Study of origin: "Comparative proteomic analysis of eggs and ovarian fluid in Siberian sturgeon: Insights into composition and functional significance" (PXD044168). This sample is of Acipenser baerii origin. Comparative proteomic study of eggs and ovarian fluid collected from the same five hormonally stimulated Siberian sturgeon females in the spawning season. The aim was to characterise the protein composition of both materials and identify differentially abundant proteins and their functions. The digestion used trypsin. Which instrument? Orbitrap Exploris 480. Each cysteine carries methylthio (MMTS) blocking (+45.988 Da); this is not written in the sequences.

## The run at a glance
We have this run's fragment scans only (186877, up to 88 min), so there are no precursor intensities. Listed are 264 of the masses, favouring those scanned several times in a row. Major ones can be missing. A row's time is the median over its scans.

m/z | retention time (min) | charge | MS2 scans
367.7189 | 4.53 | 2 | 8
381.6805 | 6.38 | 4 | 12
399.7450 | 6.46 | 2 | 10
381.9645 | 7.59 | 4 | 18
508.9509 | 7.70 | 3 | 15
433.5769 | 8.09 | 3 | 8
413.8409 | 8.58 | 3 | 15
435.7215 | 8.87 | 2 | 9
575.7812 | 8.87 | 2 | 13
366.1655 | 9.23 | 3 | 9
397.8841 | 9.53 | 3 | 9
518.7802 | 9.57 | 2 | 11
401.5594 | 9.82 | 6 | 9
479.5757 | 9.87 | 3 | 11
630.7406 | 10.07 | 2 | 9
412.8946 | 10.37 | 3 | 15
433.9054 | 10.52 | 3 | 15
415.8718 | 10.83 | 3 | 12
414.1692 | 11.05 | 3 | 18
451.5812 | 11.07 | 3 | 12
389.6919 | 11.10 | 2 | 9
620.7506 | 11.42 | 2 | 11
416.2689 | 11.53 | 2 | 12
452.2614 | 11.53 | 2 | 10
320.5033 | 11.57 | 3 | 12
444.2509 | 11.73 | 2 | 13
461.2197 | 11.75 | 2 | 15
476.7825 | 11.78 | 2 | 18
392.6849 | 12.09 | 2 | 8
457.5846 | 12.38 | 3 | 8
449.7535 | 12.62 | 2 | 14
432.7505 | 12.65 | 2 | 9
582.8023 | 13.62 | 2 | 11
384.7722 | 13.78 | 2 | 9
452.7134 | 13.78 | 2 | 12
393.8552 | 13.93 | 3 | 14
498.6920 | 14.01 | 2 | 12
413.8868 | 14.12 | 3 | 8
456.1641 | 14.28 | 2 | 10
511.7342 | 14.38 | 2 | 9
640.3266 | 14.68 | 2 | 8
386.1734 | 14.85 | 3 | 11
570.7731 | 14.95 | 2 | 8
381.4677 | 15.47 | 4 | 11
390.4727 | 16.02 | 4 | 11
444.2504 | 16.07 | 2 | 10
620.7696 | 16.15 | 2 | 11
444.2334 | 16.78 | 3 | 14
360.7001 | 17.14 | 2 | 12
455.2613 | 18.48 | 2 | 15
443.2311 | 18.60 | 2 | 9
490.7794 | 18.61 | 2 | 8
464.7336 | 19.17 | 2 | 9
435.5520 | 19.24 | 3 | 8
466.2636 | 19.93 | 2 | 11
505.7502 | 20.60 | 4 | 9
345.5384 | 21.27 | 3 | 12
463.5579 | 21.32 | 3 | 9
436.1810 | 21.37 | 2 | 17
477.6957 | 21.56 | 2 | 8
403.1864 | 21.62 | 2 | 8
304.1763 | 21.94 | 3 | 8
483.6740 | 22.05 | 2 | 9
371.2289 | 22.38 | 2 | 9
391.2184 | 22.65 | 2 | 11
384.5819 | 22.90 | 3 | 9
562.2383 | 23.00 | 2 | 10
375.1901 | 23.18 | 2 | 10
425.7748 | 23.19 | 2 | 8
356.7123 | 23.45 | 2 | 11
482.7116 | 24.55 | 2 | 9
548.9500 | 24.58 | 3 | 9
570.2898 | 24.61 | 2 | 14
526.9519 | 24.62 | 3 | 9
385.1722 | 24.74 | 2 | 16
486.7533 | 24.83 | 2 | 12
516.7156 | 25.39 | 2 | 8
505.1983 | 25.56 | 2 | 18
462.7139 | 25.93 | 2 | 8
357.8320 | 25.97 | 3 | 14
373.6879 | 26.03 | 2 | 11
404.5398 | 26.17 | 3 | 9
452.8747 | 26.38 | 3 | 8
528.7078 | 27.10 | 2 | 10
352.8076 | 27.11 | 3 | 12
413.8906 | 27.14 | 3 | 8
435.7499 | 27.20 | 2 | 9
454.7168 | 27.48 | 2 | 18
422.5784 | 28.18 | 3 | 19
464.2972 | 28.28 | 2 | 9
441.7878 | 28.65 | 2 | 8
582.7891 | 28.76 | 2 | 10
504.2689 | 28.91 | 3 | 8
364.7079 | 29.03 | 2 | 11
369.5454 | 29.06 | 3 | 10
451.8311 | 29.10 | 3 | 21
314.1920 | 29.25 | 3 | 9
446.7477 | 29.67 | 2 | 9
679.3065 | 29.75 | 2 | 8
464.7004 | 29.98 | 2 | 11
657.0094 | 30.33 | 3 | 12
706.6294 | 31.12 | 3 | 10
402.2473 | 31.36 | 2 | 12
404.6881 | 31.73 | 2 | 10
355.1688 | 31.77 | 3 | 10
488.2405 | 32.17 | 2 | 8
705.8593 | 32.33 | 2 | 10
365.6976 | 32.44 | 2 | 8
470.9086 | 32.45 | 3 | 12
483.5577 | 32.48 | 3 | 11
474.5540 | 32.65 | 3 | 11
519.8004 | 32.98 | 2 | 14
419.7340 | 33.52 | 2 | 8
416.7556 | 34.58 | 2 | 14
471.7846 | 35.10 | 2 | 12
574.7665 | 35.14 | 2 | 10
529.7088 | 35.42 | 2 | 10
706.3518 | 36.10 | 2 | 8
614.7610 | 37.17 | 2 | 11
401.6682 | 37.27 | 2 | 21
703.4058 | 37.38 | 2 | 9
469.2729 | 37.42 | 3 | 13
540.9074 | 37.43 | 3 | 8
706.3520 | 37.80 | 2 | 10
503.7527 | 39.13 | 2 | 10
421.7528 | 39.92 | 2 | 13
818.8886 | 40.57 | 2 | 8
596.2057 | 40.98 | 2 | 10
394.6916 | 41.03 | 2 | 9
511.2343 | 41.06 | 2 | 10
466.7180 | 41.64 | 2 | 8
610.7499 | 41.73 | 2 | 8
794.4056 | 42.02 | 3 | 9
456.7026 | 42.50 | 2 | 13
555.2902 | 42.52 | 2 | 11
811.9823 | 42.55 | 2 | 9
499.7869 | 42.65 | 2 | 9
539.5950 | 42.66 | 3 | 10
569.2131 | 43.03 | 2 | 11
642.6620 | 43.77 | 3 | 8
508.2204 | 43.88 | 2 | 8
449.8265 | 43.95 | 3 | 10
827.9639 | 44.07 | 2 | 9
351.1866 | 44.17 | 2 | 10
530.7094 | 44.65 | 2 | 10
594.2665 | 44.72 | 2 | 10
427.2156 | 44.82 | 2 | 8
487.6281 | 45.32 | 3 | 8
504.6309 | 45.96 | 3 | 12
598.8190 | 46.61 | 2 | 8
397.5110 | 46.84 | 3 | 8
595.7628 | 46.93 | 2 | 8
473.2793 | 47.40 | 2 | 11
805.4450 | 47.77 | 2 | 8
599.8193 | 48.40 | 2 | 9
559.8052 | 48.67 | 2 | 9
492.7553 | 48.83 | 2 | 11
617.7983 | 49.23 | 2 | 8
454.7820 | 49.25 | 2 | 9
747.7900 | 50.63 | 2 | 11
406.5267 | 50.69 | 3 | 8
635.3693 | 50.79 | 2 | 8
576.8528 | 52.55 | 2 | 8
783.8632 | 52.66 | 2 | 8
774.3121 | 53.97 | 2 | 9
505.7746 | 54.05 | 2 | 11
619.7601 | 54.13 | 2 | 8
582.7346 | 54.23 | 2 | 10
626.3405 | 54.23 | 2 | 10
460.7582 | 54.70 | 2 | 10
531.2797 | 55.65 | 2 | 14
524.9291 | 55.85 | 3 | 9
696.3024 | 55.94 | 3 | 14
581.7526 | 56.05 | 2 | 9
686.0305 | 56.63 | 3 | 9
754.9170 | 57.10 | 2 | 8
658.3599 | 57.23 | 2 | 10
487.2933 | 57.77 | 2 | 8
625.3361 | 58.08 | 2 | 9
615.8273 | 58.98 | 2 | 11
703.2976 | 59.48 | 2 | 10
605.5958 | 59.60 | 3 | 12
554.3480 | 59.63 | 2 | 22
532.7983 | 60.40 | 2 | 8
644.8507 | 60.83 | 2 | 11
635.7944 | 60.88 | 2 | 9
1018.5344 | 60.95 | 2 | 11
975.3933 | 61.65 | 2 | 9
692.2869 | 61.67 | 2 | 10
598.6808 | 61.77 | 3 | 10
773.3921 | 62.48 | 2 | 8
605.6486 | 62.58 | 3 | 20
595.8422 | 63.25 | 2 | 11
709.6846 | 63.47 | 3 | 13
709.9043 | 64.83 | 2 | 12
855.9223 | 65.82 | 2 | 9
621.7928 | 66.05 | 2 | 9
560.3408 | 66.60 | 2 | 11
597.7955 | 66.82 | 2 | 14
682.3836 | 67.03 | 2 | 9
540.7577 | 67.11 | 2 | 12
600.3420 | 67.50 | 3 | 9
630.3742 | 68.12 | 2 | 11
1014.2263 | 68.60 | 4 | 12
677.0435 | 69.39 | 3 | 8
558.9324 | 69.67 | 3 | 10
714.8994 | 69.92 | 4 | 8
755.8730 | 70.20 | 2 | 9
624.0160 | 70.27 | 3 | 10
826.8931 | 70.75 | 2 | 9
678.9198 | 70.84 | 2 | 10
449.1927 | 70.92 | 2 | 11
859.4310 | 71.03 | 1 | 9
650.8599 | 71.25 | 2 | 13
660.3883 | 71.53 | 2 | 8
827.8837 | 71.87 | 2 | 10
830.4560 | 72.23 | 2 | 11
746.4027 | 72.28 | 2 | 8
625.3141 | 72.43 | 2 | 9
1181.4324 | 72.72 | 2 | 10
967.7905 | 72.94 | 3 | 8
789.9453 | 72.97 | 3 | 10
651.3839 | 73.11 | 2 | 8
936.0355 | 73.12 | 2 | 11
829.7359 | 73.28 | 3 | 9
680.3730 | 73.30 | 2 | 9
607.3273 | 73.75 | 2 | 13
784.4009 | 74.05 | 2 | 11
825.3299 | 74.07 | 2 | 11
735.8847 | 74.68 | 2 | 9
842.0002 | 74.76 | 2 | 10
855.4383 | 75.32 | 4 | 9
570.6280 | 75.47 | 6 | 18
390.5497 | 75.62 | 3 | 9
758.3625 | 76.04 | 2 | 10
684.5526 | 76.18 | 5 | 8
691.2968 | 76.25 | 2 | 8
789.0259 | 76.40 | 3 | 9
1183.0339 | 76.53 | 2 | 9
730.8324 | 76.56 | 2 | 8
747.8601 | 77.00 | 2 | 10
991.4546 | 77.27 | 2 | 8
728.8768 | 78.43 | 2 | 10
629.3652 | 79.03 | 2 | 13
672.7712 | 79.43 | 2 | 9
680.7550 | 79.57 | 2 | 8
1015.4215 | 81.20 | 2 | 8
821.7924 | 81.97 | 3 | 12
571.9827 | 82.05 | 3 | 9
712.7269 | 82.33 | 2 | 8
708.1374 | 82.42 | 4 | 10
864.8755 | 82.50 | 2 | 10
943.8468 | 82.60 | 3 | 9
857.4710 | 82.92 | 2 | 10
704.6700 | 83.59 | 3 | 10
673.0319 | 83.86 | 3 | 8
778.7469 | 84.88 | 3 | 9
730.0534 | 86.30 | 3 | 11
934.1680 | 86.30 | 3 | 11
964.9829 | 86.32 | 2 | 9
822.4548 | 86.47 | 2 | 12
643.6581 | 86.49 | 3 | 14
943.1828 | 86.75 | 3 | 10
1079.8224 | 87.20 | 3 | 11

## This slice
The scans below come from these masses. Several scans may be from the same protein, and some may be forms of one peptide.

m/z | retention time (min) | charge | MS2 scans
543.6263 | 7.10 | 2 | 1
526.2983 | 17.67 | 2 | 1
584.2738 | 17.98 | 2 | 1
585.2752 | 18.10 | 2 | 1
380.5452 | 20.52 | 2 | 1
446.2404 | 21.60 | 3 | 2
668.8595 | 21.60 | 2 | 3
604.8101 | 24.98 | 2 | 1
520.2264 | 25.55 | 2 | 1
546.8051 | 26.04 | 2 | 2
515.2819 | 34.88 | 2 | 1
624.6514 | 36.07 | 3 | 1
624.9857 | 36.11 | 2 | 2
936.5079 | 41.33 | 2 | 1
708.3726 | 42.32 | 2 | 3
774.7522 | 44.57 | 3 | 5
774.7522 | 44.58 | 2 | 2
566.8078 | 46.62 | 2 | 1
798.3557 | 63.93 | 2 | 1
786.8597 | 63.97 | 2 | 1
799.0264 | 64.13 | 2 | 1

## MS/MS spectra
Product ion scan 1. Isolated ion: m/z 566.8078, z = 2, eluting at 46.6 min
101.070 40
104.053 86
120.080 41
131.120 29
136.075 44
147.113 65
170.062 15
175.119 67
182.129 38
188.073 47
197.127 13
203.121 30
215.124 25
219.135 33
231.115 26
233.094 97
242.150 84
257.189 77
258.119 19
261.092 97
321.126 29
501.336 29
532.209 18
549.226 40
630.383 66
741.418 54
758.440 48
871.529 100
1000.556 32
Shortlist: none found

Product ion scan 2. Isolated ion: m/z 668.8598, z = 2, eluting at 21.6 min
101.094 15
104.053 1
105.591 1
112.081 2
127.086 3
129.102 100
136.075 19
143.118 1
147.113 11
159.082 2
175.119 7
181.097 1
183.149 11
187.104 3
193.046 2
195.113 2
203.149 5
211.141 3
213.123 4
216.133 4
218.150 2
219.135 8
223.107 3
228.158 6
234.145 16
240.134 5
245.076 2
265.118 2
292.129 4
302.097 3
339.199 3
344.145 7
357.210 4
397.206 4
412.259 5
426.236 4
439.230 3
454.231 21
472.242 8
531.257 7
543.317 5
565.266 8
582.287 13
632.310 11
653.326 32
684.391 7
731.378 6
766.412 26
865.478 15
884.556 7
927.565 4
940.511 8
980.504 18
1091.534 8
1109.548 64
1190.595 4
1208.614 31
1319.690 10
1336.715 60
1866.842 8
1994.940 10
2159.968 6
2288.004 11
Shortlist:
- KVEDVIAQGYSK 99%
Peak assignments: y1-H2O at 129.102; y10 at 1109.548; prec at 1336.715; y6 at 653.326; y11 at 1208.614; y7 at 766.412; y4 at 454.231; imm. Y at 136.075; y9 at 980.504; y2 at 234.145; y8 at 865.478; y5 at 582.287; y1 at 147.113; b9 at 940.511; y5-NH3 at 565.266; y10-H2O at 1091.534; b4 at 472.242; int. VED at 344.145; b6 at 684.391; y3 at 397.206; y2-H2O at 216.133; b3 at 357.210; b11 at 1190.595; b2-NH3 at 211.141; b3-H2O at 339.199; int. ED at 245.076

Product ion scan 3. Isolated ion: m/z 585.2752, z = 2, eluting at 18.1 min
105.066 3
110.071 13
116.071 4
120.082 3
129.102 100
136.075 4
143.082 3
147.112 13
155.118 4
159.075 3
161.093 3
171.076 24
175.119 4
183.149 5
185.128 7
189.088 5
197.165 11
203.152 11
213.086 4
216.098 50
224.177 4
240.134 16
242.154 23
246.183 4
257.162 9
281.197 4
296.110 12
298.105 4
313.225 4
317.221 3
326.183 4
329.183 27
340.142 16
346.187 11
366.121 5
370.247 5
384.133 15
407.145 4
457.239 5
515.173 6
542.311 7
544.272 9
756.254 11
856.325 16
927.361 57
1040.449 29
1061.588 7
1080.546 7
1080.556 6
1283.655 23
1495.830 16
Shortlist:
- KLAVDSEECK at M+2 80%
- none of these 20%
Peak assignments: y1-H2O at 129.102; y1 at 147.112; y2 at 296.110; y6 at 756.254; b2-H2O at 224.177; y3-H2O at 407.145; b3 at 313.225

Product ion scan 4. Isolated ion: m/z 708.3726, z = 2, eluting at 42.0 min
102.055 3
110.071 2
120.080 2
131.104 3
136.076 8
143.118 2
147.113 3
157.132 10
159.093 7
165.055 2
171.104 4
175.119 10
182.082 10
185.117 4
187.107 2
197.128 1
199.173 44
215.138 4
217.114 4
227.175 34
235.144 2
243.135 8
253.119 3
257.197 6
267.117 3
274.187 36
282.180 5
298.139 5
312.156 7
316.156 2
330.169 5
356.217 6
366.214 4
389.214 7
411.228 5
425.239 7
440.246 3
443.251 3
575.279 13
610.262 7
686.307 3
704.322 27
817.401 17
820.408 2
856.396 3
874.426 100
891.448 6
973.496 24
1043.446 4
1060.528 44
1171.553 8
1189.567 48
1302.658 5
Shortlist:
- ILESVGIEADDVR 99%
Peak assignments: y8 at 874.426; y11 at 1189.567; y10 at 1060.528; y2 at 274.187; b2 at 227.175; y6 at 704.322; y9 at 973.496; y7 at 817.401; y5 at 575.279; y1 at 175.119; y11-H2O at 1171.553; int. LE at 243.135; y3 at 389.214; int. LES-H2O at 312.156; b4-H2O at 425.239; b3 at 356.217; y12 at 1302.658; int. LES at 330.169; int. LE-CO at 215.138; b4 at 443.251; y6-H2O at 686.307; imm. E at 102.055; int. SV at 187.107

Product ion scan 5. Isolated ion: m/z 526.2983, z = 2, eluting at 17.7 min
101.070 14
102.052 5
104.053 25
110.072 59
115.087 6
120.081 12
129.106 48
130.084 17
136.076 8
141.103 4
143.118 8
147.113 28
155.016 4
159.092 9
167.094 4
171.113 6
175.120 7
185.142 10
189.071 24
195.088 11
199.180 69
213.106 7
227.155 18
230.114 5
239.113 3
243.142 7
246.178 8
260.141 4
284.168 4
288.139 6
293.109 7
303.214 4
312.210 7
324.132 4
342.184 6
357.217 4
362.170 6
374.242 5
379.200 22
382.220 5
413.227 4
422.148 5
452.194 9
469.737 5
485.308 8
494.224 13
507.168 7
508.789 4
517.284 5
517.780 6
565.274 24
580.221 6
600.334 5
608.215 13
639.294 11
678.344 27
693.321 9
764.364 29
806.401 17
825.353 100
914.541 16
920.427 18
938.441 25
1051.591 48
Shortlist:
- HGQELLQVK 99%
Peak assignments: imm. H at 110.072; prec at 1051.591; y1 at 147.113; b6 at 678.344; b5 at 565.274; b7 at 806.401; y1-NH3 at 130.084; y8 at 914.541; imm. Q at 101.070; b2 at 195.088; b4 at 452.194; y2 at 246.178; prec-NH3++ at 517.780; y3 at 374.242; prec-H2O++ at 517.284; y3-NH3 at 357.217; a2 at 167.094

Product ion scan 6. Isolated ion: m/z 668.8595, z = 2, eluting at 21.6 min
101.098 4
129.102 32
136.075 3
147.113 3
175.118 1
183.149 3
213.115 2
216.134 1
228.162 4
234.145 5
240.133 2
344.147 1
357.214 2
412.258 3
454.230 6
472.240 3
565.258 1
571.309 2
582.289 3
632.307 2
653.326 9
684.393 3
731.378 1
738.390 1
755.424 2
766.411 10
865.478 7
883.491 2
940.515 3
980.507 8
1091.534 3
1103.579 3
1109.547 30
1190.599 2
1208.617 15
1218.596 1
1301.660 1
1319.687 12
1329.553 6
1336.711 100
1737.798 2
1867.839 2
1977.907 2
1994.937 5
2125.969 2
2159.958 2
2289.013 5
The same precursor as scan 2 and at about the same time. Recurring here: scan 2's y4, y5, y6, y7, y8, y9, y10 and y11.
Shortlist:
- KVEDVIAQGYSK 99%
Peak assignments: prec at 1336.711; y1-H2O at 129.102; y10 at 1109.547; y11 at 1208.617; y7 at 766.411; y6 at 653.326; y9 at 980.507; y8 at 865.478; y4 at 454.230; y2 at 234.145; y1 at 147.113; imm. Y at 136.075; b9 at 940.515; b4 at 472.240; b6 at 684.393; y5 at 582.289; b10 at 1103.579; int. VIAQ at 412.258; y10-H2O at 1091.534; b5 at 571.309; b7 at 755.424; b11 at 1190.599; b3 at 357.214; b8 at 883.491; int. VED at 344.147; y5-NH3 at 565.258; y2-H2O at 216.134

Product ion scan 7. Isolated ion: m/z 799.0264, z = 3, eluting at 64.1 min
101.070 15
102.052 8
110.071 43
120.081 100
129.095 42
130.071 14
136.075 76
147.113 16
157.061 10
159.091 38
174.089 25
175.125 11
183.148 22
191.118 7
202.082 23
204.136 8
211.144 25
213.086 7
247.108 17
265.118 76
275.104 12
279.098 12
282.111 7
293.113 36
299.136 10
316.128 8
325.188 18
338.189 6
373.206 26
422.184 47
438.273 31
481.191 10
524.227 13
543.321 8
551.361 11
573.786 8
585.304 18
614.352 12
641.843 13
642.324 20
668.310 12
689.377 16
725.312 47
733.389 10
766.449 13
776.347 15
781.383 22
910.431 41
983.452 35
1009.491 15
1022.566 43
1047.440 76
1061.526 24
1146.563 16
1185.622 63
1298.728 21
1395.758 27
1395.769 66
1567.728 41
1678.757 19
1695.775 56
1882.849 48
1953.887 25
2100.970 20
Shortlist:
- EYFAWEGDFTHVGKPFCQGK at M+3 90%
Peak assignments: imm. F at 120.081; imm. Y at 136.075; a2 at 265.118; y15 at 1695.775; y6 at 725.312; imm. H at 110.071; y8 at 910.431; imm. W at 159.091; b2 at 293.113; y15-NH3 at 1678.757; y1 at 147.113; y10 at 1146.563; imm. Q at 101.070; y9 at 1009.491; b2-H2O at 275.104; y4 at 481.191; y2 at 204.136; y10++ at 573.786

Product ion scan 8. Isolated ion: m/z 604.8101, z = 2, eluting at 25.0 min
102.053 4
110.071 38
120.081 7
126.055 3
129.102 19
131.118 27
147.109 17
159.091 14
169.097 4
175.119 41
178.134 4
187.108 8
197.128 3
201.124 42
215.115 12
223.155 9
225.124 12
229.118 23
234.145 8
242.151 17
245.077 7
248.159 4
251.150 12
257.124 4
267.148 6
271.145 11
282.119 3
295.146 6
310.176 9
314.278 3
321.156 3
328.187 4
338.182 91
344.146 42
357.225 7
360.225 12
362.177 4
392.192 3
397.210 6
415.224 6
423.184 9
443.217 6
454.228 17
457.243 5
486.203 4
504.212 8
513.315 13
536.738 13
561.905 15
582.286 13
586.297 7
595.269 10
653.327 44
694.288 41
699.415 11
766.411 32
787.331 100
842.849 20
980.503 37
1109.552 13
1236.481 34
Relative to scan 6, this peptide measures about 128.10 Da lighter. Recurring here: scan 6's y2, y4, y5, y6, y7, y9 and y10. Shifted by that mass: scan 6's b3 to 229.118 (b2 here), b4 to 344.146 (b3 here), b5 to 443.217 (b4 here).
Shortlist:
- VEDVIAQGYSK 99%
Peak assignments: y6 at 653.327; b3 at 344.146; a2 at 201.124; y9 at 980.503; y7 at 766.411; b2 at 229.118; y1-H2O at 129.102; y4 at 454.228; y10 at 1109.552; y5 at 582.286; y2 at 234.145; b4 at 443.217; y3 at 397.210; int. DVI at 328.187; int. AQG at 257.124

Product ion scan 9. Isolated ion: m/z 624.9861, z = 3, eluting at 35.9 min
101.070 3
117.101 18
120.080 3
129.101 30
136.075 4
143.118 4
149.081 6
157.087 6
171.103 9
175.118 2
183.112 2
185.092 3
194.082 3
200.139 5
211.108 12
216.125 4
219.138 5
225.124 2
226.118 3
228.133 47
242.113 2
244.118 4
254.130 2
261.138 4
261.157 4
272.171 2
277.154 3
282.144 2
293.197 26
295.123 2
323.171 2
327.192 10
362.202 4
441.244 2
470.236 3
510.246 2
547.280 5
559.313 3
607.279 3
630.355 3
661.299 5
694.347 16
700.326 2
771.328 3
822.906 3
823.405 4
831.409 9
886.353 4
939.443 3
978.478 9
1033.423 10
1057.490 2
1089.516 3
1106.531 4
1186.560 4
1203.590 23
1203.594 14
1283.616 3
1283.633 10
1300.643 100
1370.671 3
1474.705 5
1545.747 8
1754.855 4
Shortlist:
- VQVASSPPQFHFGQTNK at M+1 99%
Peak assignments: y11 at 1300.643; b2 at 228.133; y1-H2O at 129.101; y10 at 1203.590; y6 at 694.347; b2-NH3 at 211.108; y7 at 831.409; y8 at 978.478; y14 at 1545.747; y13 at 1474.705; y5 at 547.280; a2 at 200.139; y9 at 1106.531; y15++ isotope at 823.405; y10-NH3 at 1186.560; y2 at 261.157; y16-H2O at 1754.855; y3 at 362.202; int. SP at 185.092; y11-NH3 at 1283.616; imm. Q at 101.070; int. PQ at 226.118; int. PPQF at 470.236; y12-NH3 at 1370.671; y15++ at 822.906; imm. F at 120.080; y9-NH3 at 1089.516; int. PPQ at 323.171; int. SPP at 282.144; int. PQFH at 510.246

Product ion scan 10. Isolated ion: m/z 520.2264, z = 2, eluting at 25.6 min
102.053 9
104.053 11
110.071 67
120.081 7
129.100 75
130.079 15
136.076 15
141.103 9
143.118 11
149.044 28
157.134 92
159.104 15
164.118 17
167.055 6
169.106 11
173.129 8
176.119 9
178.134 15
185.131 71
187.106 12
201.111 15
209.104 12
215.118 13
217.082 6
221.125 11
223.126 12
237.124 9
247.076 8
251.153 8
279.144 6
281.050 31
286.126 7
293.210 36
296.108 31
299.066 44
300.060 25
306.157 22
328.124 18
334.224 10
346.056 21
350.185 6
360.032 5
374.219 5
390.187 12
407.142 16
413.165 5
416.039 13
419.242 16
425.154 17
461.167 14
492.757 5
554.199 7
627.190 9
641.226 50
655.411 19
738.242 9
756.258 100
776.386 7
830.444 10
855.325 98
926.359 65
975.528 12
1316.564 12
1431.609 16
Shortlist:
- LAVDSEECK 99%
Peak assignments: y6 at 756.258; y7 at 855.325; a2 at 157.134; b2 at 185.131; y8 at 926.359; y5 at 641.226; y2 at 296.108; y3 at 425.154; y3-H2O at 407.142; y6-H2O at 738.242; y4 at 554.199; int. SE at 217.082

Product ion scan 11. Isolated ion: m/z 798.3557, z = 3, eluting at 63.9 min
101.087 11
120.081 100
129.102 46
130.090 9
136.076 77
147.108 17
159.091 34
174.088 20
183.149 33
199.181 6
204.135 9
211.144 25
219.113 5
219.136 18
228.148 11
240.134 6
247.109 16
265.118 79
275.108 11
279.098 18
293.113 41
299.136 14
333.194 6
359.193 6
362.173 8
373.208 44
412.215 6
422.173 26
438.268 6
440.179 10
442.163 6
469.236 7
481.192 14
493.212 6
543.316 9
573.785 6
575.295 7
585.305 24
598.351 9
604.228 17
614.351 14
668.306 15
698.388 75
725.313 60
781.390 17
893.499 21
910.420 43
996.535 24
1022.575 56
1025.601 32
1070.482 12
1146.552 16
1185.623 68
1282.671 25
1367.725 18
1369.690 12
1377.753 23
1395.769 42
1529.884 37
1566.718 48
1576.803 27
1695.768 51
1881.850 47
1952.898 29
Shortlist:
- EYFAWEGDFTHVGKPFCQGK at M+1 99%
Peak assignments: imm. F at 120.081; a2 at 265.118; imm. Y at 136.076; y6 at 725.313; y15 at 1695.768; y14 at 1566.718; y16 at 1881.850; y1-H2O at 129.102; y8 at 910.420; b2 at 293.113; imm. W at 159.091; y17 at 1952.898; b3-H2O at 422.173; y10 at 1146.552; y4 at 481.192; b2-H2O at 275.108; b3 at 440.179; y2 at 204.135; y10++ at 573.785; b4-H2O at 493.212; int. FA at 219.113

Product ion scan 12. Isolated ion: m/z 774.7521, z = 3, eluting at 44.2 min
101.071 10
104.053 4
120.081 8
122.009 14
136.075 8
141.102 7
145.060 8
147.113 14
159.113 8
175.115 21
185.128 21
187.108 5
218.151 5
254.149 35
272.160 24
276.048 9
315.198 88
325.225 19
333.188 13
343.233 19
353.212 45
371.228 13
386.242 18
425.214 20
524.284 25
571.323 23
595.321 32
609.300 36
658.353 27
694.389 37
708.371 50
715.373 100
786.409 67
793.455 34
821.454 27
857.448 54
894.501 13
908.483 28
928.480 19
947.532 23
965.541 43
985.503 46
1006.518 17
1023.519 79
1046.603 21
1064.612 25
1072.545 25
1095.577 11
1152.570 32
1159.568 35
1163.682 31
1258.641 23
Shortlist:
- LASVPAGGAAVAVVSSGAAAGSGGAAPAK 99%
Peak assignments: y9 at 715.373; y3 at 315.198; y10 at 786.409; y11 at 857.448; y13 at 985.503; b4-H2O at 353.212; b12 at 965.541; y15 at 1159.568; b3-H2O at 254.149; b14 at 1163.682; y8 at 658.353; y14 at 1072.545; b13 at 1064.612; b3 at 272.160; y16 at 1258.641; b12-H2O at 947.532; y7 at 571.323; b13-H2O at 1046.603; b2 at 185.128; int. PAGGAA at 425.214; a4 at 343.233; y12 at 928.480; y4 at 386.242; y1 at 147.113; b11 at 894.501; b4 at 371.228; int. SV-CO at 159.113; y2 at 218.151; int. SV at 187.108
Another precursor seems to contribute: GSCTENSIVFEGTR (2+), giving b2 at 145.060; y3 at 333.188; y5 at 609.300; y6 at 708.371; y7 at 821.454; y8 at 908.483

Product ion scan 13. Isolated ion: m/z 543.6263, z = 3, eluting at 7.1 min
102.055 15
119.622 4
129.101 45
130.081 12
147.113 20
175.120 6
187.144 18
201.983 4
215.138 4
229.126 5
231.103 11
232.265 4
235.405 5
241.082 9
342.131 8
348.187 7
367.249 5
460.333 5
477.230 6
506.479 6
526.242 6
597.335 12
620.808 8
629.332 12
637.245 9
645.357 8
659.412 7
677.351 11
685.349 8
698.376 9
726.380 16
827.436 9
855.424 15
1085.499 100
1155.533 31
Shortlist:
- RPLTEEEKQEQIK at M+1 99%
Peak assignments: y1-H2O at 129.101; y1 at 147.113; b6 at 726.380; b7 at 855.424; imm. E at 102.055; b5 at 597.335; b10++ at 620.808; y5 at 645.357; b3-H2O++ at 175.120; b3 at 367.249

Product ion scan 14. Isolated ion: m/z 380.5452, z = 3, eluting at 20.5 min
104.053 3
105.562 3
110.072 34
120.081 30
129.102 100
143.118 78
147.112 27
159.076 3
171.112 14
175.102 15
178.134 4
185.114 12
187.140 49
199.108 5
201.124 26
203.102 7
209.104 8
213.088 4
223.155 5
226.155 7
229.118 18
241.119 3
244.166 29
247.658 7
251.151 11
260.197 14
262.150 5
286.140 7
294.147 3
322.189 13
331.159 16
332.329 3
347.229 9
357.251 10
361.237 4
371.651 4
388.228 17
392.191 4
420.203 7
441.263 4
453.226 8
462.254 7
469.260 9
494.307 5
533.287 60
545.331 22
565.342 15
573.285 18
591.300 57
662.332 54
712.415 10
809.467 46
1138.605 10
Shortlist:
- SKDPFAHLPK 99%
Peak assignments: y1-H2O at 129.102; y7 at 809.467; imm. H at 110.072; imm. F at 120.081; y2 at 244.166; y1 at 147.112; b3 at 331.159; y5 at 565.342; int. AHL at 322.189; y3 at 357.251; y6 at 712.415; int. PFAH at 453.226; y2-H2O at 226.155; y4++ at 247.658; b2-NH3 at 199.108; y4 at 494.307; b7++ at 392.191

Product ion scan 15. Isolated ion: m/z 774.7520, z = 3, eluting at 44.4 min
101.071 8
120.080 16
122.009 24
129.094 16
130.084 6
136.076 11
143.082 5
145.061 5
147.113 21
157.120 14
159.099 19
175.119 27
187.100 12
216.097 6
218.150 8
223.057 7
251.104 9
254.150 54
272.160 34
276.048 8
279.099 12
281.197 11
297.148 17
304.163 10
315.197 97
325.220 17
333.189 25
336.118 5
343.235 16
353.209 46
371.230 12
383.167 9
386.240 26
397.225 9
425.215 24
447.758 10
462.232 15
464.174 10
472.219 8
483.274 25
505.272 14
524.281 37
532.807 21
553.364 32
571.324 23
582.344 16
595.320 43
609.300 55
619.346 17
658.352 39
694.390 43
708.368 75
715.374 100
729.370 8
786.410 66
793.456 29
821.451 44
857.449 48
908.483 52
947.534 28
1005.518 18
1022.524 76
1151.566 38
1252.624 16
Same precursor as scan 12 and at about the same time. The peaks in common include that scan's y1, y2, y4, y7, y8, y9, y10 and y11.
Shortlist:
- LASVPAGGAAVAVVSSGAAAGSGGAAPAK 90%
Peak assignments: y9 at 715.374; y10 at 786.410; b3-H2O at 254.150; y11 at 857.449; y8 at 658.352; b3 at 272.160; b12-H2O at 947.534; y4 at 386.240; int. PAGGAA at 425.215; y7 at 571.324; y1 at 147.113; a4 at 343.235; b4 at 371.230; y2 at 218.150; int. SGA at 216.097
Another precursor seems to contribute: GSCTENSIVFEGTR (2+), giving b2 at 145.061; y1 at 175.119; y3 at 333.189; y4 at 462.232; y5 at 609.300; y6 at 708.368; y7 at 821.451; y8 at 908.483; y9 at 1022.524; y10 at 1151.566; y11 at 1252.624

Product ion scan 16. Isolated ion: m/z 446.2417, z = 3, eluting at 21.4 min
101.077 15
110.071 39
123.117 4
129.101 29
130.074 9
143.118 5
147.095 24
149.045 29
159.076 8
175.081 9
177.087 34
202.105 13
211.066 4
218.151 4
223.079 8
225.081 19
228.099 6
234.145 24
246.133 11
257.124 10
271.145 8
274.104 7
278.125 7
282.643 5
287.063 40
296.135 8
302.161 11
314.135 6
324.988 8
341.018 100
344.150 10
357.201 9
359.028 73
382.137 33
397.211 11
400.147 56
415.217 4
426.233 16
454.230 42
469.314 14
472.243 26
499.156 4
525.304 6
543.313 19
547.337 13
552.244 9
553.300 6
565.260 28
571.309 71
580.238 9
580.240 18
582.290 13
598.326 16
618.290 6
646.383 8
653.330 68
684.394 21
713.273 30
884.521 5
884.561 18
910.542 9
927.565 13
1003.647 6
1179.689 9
The same neutral mass as scan 6, in a different charge state and at about the same time. Shared peaks include that scan's b4, b5, b6, y2, y4, y5 and y6.
Shortlist:
- KVEDVIAQGYSK 99%
Peak assignments: b5 at 571.309; y6 at 653.330; y4 at 454.230; y1-H2O at 129.101; y5-NH3 at 565.260; b4 at 472.243; y2 at 234.145; b6 at 684.394; a5 at 543.313; y5 at 582.290; y3 at 397.211; int. AQG at 257.124; b5-H2O at 553.300; y5-H2O++ at 282.643

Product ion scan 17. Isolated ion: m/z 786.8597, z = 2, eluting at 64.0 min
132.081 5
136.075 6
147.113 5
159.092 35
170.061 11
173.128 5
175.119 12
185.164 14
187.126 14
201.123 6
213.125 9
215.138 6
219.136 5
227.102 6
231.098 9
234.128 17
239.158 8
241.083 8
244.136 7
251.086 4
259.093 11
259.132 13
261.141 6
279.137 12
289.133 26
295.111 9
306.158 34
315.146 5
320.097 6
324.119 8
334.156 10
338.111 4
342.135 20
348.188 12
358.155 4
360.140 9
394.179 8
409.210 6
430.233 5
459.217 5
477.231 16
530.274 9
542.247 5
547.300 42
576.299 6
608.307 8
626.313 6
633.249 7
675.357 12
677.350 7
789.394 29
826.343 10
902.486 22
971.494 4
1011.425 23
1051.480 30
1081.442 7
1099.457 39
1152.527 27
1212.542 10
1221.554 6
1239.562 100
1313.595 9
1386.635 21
Shortlist:
- WFSTCINQPQFR 99%
Peak assignments: y10 at 1239.562; y4 at 547.300; imm. W at 159.092; a2 at 306.158; y8 at 1051.480; y6 at 789.394; y9 at 1152.527; y7 at 902.486; y11 at 1386.635; y1 at 175.119; y5 at 675.357; b2 at 334.156; y4-NH3 at 530.274; y10-H2O at 1221.554

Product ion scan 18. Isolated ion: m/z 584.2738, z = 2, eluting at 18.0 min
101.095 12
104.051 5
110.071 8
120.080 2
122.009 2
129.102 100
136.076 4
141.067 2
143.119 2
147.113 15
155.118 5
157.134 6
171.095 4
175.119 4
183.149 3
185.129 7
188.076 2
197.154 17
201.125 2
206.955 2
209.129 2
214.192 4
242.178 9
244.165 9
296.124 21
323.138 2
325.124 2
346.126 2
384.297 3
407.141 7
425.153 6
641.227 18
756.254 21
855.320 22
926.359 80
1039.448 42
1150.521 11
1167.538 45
Compared with scan 10, this peptide measures about 128.09 Da heavier. Recurring here: scan 10's y3, y5, y6, y7 and y8.
Shortlist:
- KLAVDSEECK 99%
Peak assignments: y1-H2O at 129.102; y8 at 926.359; prec at 1167.538; y9 at 1039.448; y7 at 855.320; y6 at 756.254; y5 at 641.227; y1 at 147.113; y3-H2O at 407.141; int. LA at 185.129; y3 at 425.153; int. LA-CO at 157.134; a2 at 214.192; int. SEE at 346.126

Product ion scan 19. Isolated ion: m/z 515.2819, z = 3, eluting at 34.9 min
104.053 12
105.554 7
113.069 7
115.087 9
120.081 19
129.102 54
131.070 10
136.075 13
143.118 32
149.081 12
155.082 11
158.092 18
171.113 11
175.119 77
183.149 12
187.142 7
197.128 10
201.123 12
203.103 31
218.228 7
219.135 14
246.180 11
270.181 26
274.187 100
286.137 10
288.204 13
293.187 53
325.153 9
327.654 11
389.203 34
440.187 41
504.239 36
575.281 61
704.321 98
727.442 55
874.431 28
Relative to scan 4, the neutral mass is about 128.09 Da heavier. The peaks in common include scan 4's y1, y2, y5, y6 and y8.
Shortlist:
- KILESVGIEADDVR 99%
Peak assignments: y2 at 274.187; y6 at 704.321; y1 at 175.119; y5 at 575.281; b7 at 727.442; y4 at 504.239; int. GI-CO at 143.118; y8 at 874.431; int. VGI at 270.181; y1-NH3 at 158.092; int. GI at 171.113

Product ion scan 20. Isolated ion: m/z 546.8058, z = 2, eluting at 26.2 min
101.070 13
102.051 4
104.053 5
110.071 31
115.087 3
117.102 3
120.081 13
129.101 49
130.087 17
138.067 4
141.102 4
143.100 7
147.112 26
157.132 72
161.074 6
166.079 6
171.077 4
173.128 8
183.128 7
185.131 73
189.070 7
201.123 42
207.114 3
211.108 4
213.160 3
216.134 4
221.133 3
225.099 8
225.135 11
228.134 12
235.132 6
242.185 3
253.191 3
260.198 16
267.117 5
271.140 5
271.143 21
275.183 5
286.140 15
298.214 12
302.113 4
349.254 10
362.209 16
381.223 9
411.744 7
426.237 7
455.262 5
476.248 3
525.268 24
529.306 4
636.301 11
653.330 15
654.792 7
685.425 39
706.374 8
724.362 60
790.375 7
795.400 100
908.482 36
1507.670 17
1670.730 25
Shortlist:
- ALIAAQYSGAK 99%
Peak assignments: y8 at 795.400; b2 at 185.131; a2 at 157.132; y7 at 724.362; y1-H2O at 129.101; y2-NH3 at 201.123; y9 at 908.482; y1 at 147.112; y5 at 525.268; y1-NH3 at 130.087; y4 at 362.209; y6 at 653.330; imm. Q at 101.070; b3 at 298.214; y6-NH3 at 636.301; int. AAQ at 271.140

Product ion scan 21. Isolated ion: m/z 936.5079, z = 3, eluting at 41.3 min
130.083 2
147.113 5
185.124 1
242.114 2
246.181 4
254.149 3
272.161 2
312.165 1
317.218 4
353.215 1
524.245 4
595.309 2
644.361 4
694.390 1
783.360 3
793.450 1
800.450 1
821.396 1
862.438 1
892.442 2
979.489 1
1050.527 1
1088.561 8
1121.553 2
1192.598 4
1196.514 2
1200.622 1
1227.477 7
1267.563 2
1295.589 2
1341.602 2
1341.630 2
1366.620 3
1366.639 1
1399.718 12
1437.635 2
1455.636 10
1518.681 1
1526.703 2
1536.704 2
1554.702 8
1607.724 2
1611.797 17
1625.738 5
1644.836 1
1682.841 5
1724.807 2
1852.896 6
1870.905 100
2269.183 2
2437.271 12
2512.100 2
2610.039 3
Against scan 12, the neutral mass is about 485.27 Da heavier. The peaks in common include that scan's b3 and y1. Shifted by that mass: scan 12's y3 to 800.450 (y7 here), y9 to 1200.622 (y13 here).
Shortlist:
- LASVPAGGAAVAVVSSGAAAGSGGAAPAKVEEK 60%
- none of these 40%
Peak assignments: y29 at 2437.271; y1 at 147.113; b3-H2O at 254.149; y27 at 2269.183; b3 at 272.161; b4-H2O at 353.215; y7 at 800.450; y13 at 1200.622

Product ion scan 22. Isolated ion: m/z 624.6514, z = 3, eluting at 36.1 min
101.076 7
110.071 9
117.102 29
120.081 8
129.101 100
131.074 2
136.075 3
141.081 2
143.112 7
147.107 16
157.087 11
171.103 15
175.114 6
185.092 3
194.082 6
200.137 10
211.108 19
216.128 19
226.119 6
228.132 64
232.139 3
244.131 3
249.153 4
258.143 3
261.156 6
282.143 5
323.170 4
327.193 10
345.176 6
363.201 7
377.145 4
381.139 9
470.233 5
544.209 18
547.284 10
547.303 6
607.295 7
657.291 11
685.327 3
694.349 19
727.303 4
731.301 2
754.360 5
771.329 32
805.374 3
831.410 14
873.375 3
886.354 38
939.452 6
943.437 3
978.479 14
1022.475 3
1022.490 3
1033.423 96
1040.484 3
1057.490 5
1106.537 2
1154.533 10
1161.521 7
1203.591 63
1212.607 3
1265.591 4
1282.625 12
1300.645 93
Shortlist:
- VQVASSPPQFHFGQTNK 99%
Peak assignments: y1-H2O at 129.101; y11 at 1300.645; b2 at 228.132; y10 at 1203.591; b2-NH3 at 211.108; y6 at 694.349; y7 at 831.410; y8 at 978.479; y11-H2O at 1282.625; a2 at 200.137; y5 at 547.284; imm. H at 110.071; imm. F at 120.081; int. PPQFH at 607.295; y2 at 261.156; y3-NH3 at 345.176; int. SPP at 282.143; int. PPQ at 323.170; y2-NH3 at 244.131; int. VAS at 258.143; y9 at 1106.537

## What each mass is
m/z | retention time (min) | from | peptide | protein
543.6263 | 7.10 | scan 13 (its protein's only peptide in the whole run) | RPLTEEEKQEQIK at M+1 | ubxn1 (rests on one peptide)
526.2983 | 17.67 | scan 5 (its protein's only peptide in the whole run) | HGQELLQVK | ubxn1 (rests on one peptide)
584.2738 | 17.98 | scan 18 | KLAVDSEECK | eef1g
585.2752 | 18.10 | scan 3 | KLAVDSEECK at M+2 (uncertain) | eef1g, if the peptide is right
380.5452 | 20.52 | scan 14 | SKDPFAHLPK | eef1g
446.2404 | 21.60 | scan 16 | KVEDVIAQGYSK | Large ribosomal subunit protein P2 (A0A444U488)
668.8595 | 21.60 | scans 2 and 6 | KVEDVIAQGYSK | Large ribosomal subunit protein P2 (A0A444U488)
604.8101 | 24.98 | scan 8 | VEDVIAQGYSK | Large ribosomal subunit protein P2 (A0A444U488)
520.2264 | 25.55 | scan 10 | LAVDSEECK | eef1g
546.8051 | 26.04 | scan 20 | ALIAAQYSGAK | eef1g
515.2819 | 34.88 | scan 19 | KILESVGIEADDVR | Large ribosomal subunit protein P2 (A0A444U488)
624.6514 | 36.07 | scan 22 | VQVASSPPQFHFGQTNK | eef1g
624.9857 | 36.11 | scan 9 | VQVASSPPQFHFGQTNK at M+1 | eef1g
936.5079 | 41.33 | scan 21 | LASVPAGGAAVAVVSSGAAAGSGGAAPAKVEEK (uncertain) | Large ribosomal subunit protein P2 (A0A444U488), if the peptide is right
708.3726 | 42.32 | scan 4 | ILESVGIEADDVR | Large ribosomal subunit protein P2 (A0A444U488)
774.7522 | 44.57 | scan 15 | LASVPAGGAAVAVVSSGAAAGSGGAAPAK | Large ribosomal subunit protein P2 (A0A444U488)
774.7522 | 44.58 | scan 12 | LASVPAGGAAVAVVSSGAAAGSGGAAPAK | Large ribosomal subunit protein P2 (A0A444U488)
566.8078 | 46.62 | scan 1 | unassigned | -
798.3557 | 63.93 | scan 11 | EYFAWEGDFTHVGKPFCQGK at M+1 | eef1g
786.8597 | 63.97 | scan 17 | WFSTCINQPQFR | eef1g
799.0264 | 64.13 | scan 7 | EYFAWEGDFTHVGKPFCQGK at M+3 | eef1g

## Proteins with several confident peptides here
- Scans 2, 4, 6, 8, 12, 15, 16 and 19: 5 peptides of Large ribosomal subunit protein P2 (EOD39_14061, A0A444U488, Acipenser ruthenus). These scans cover residues 25-38 and 50-90 of its 115 residues. Scan 21 may belong here too.
- Scans 5 and 13: 2 peptides of UBX domain-containing protein 1 (ubxn1, A0AAD8FQD1, Acipenser oxyrinchus). These scans cover residues 149-161 and 192-200 of its 317 residues.
- Scans 7, 9, 10, 11, 14, 17, 18, 20 and 22: 7 peptides of Elongation factor 1-gamma-like (eef1g, A0AAD8CGA9, Acipenser oxyrinchus). These scans cover residues 18-45, 190-201, 274-283, 399-408 and 413-432 of its 435 residues. Scan 3 may belong here too.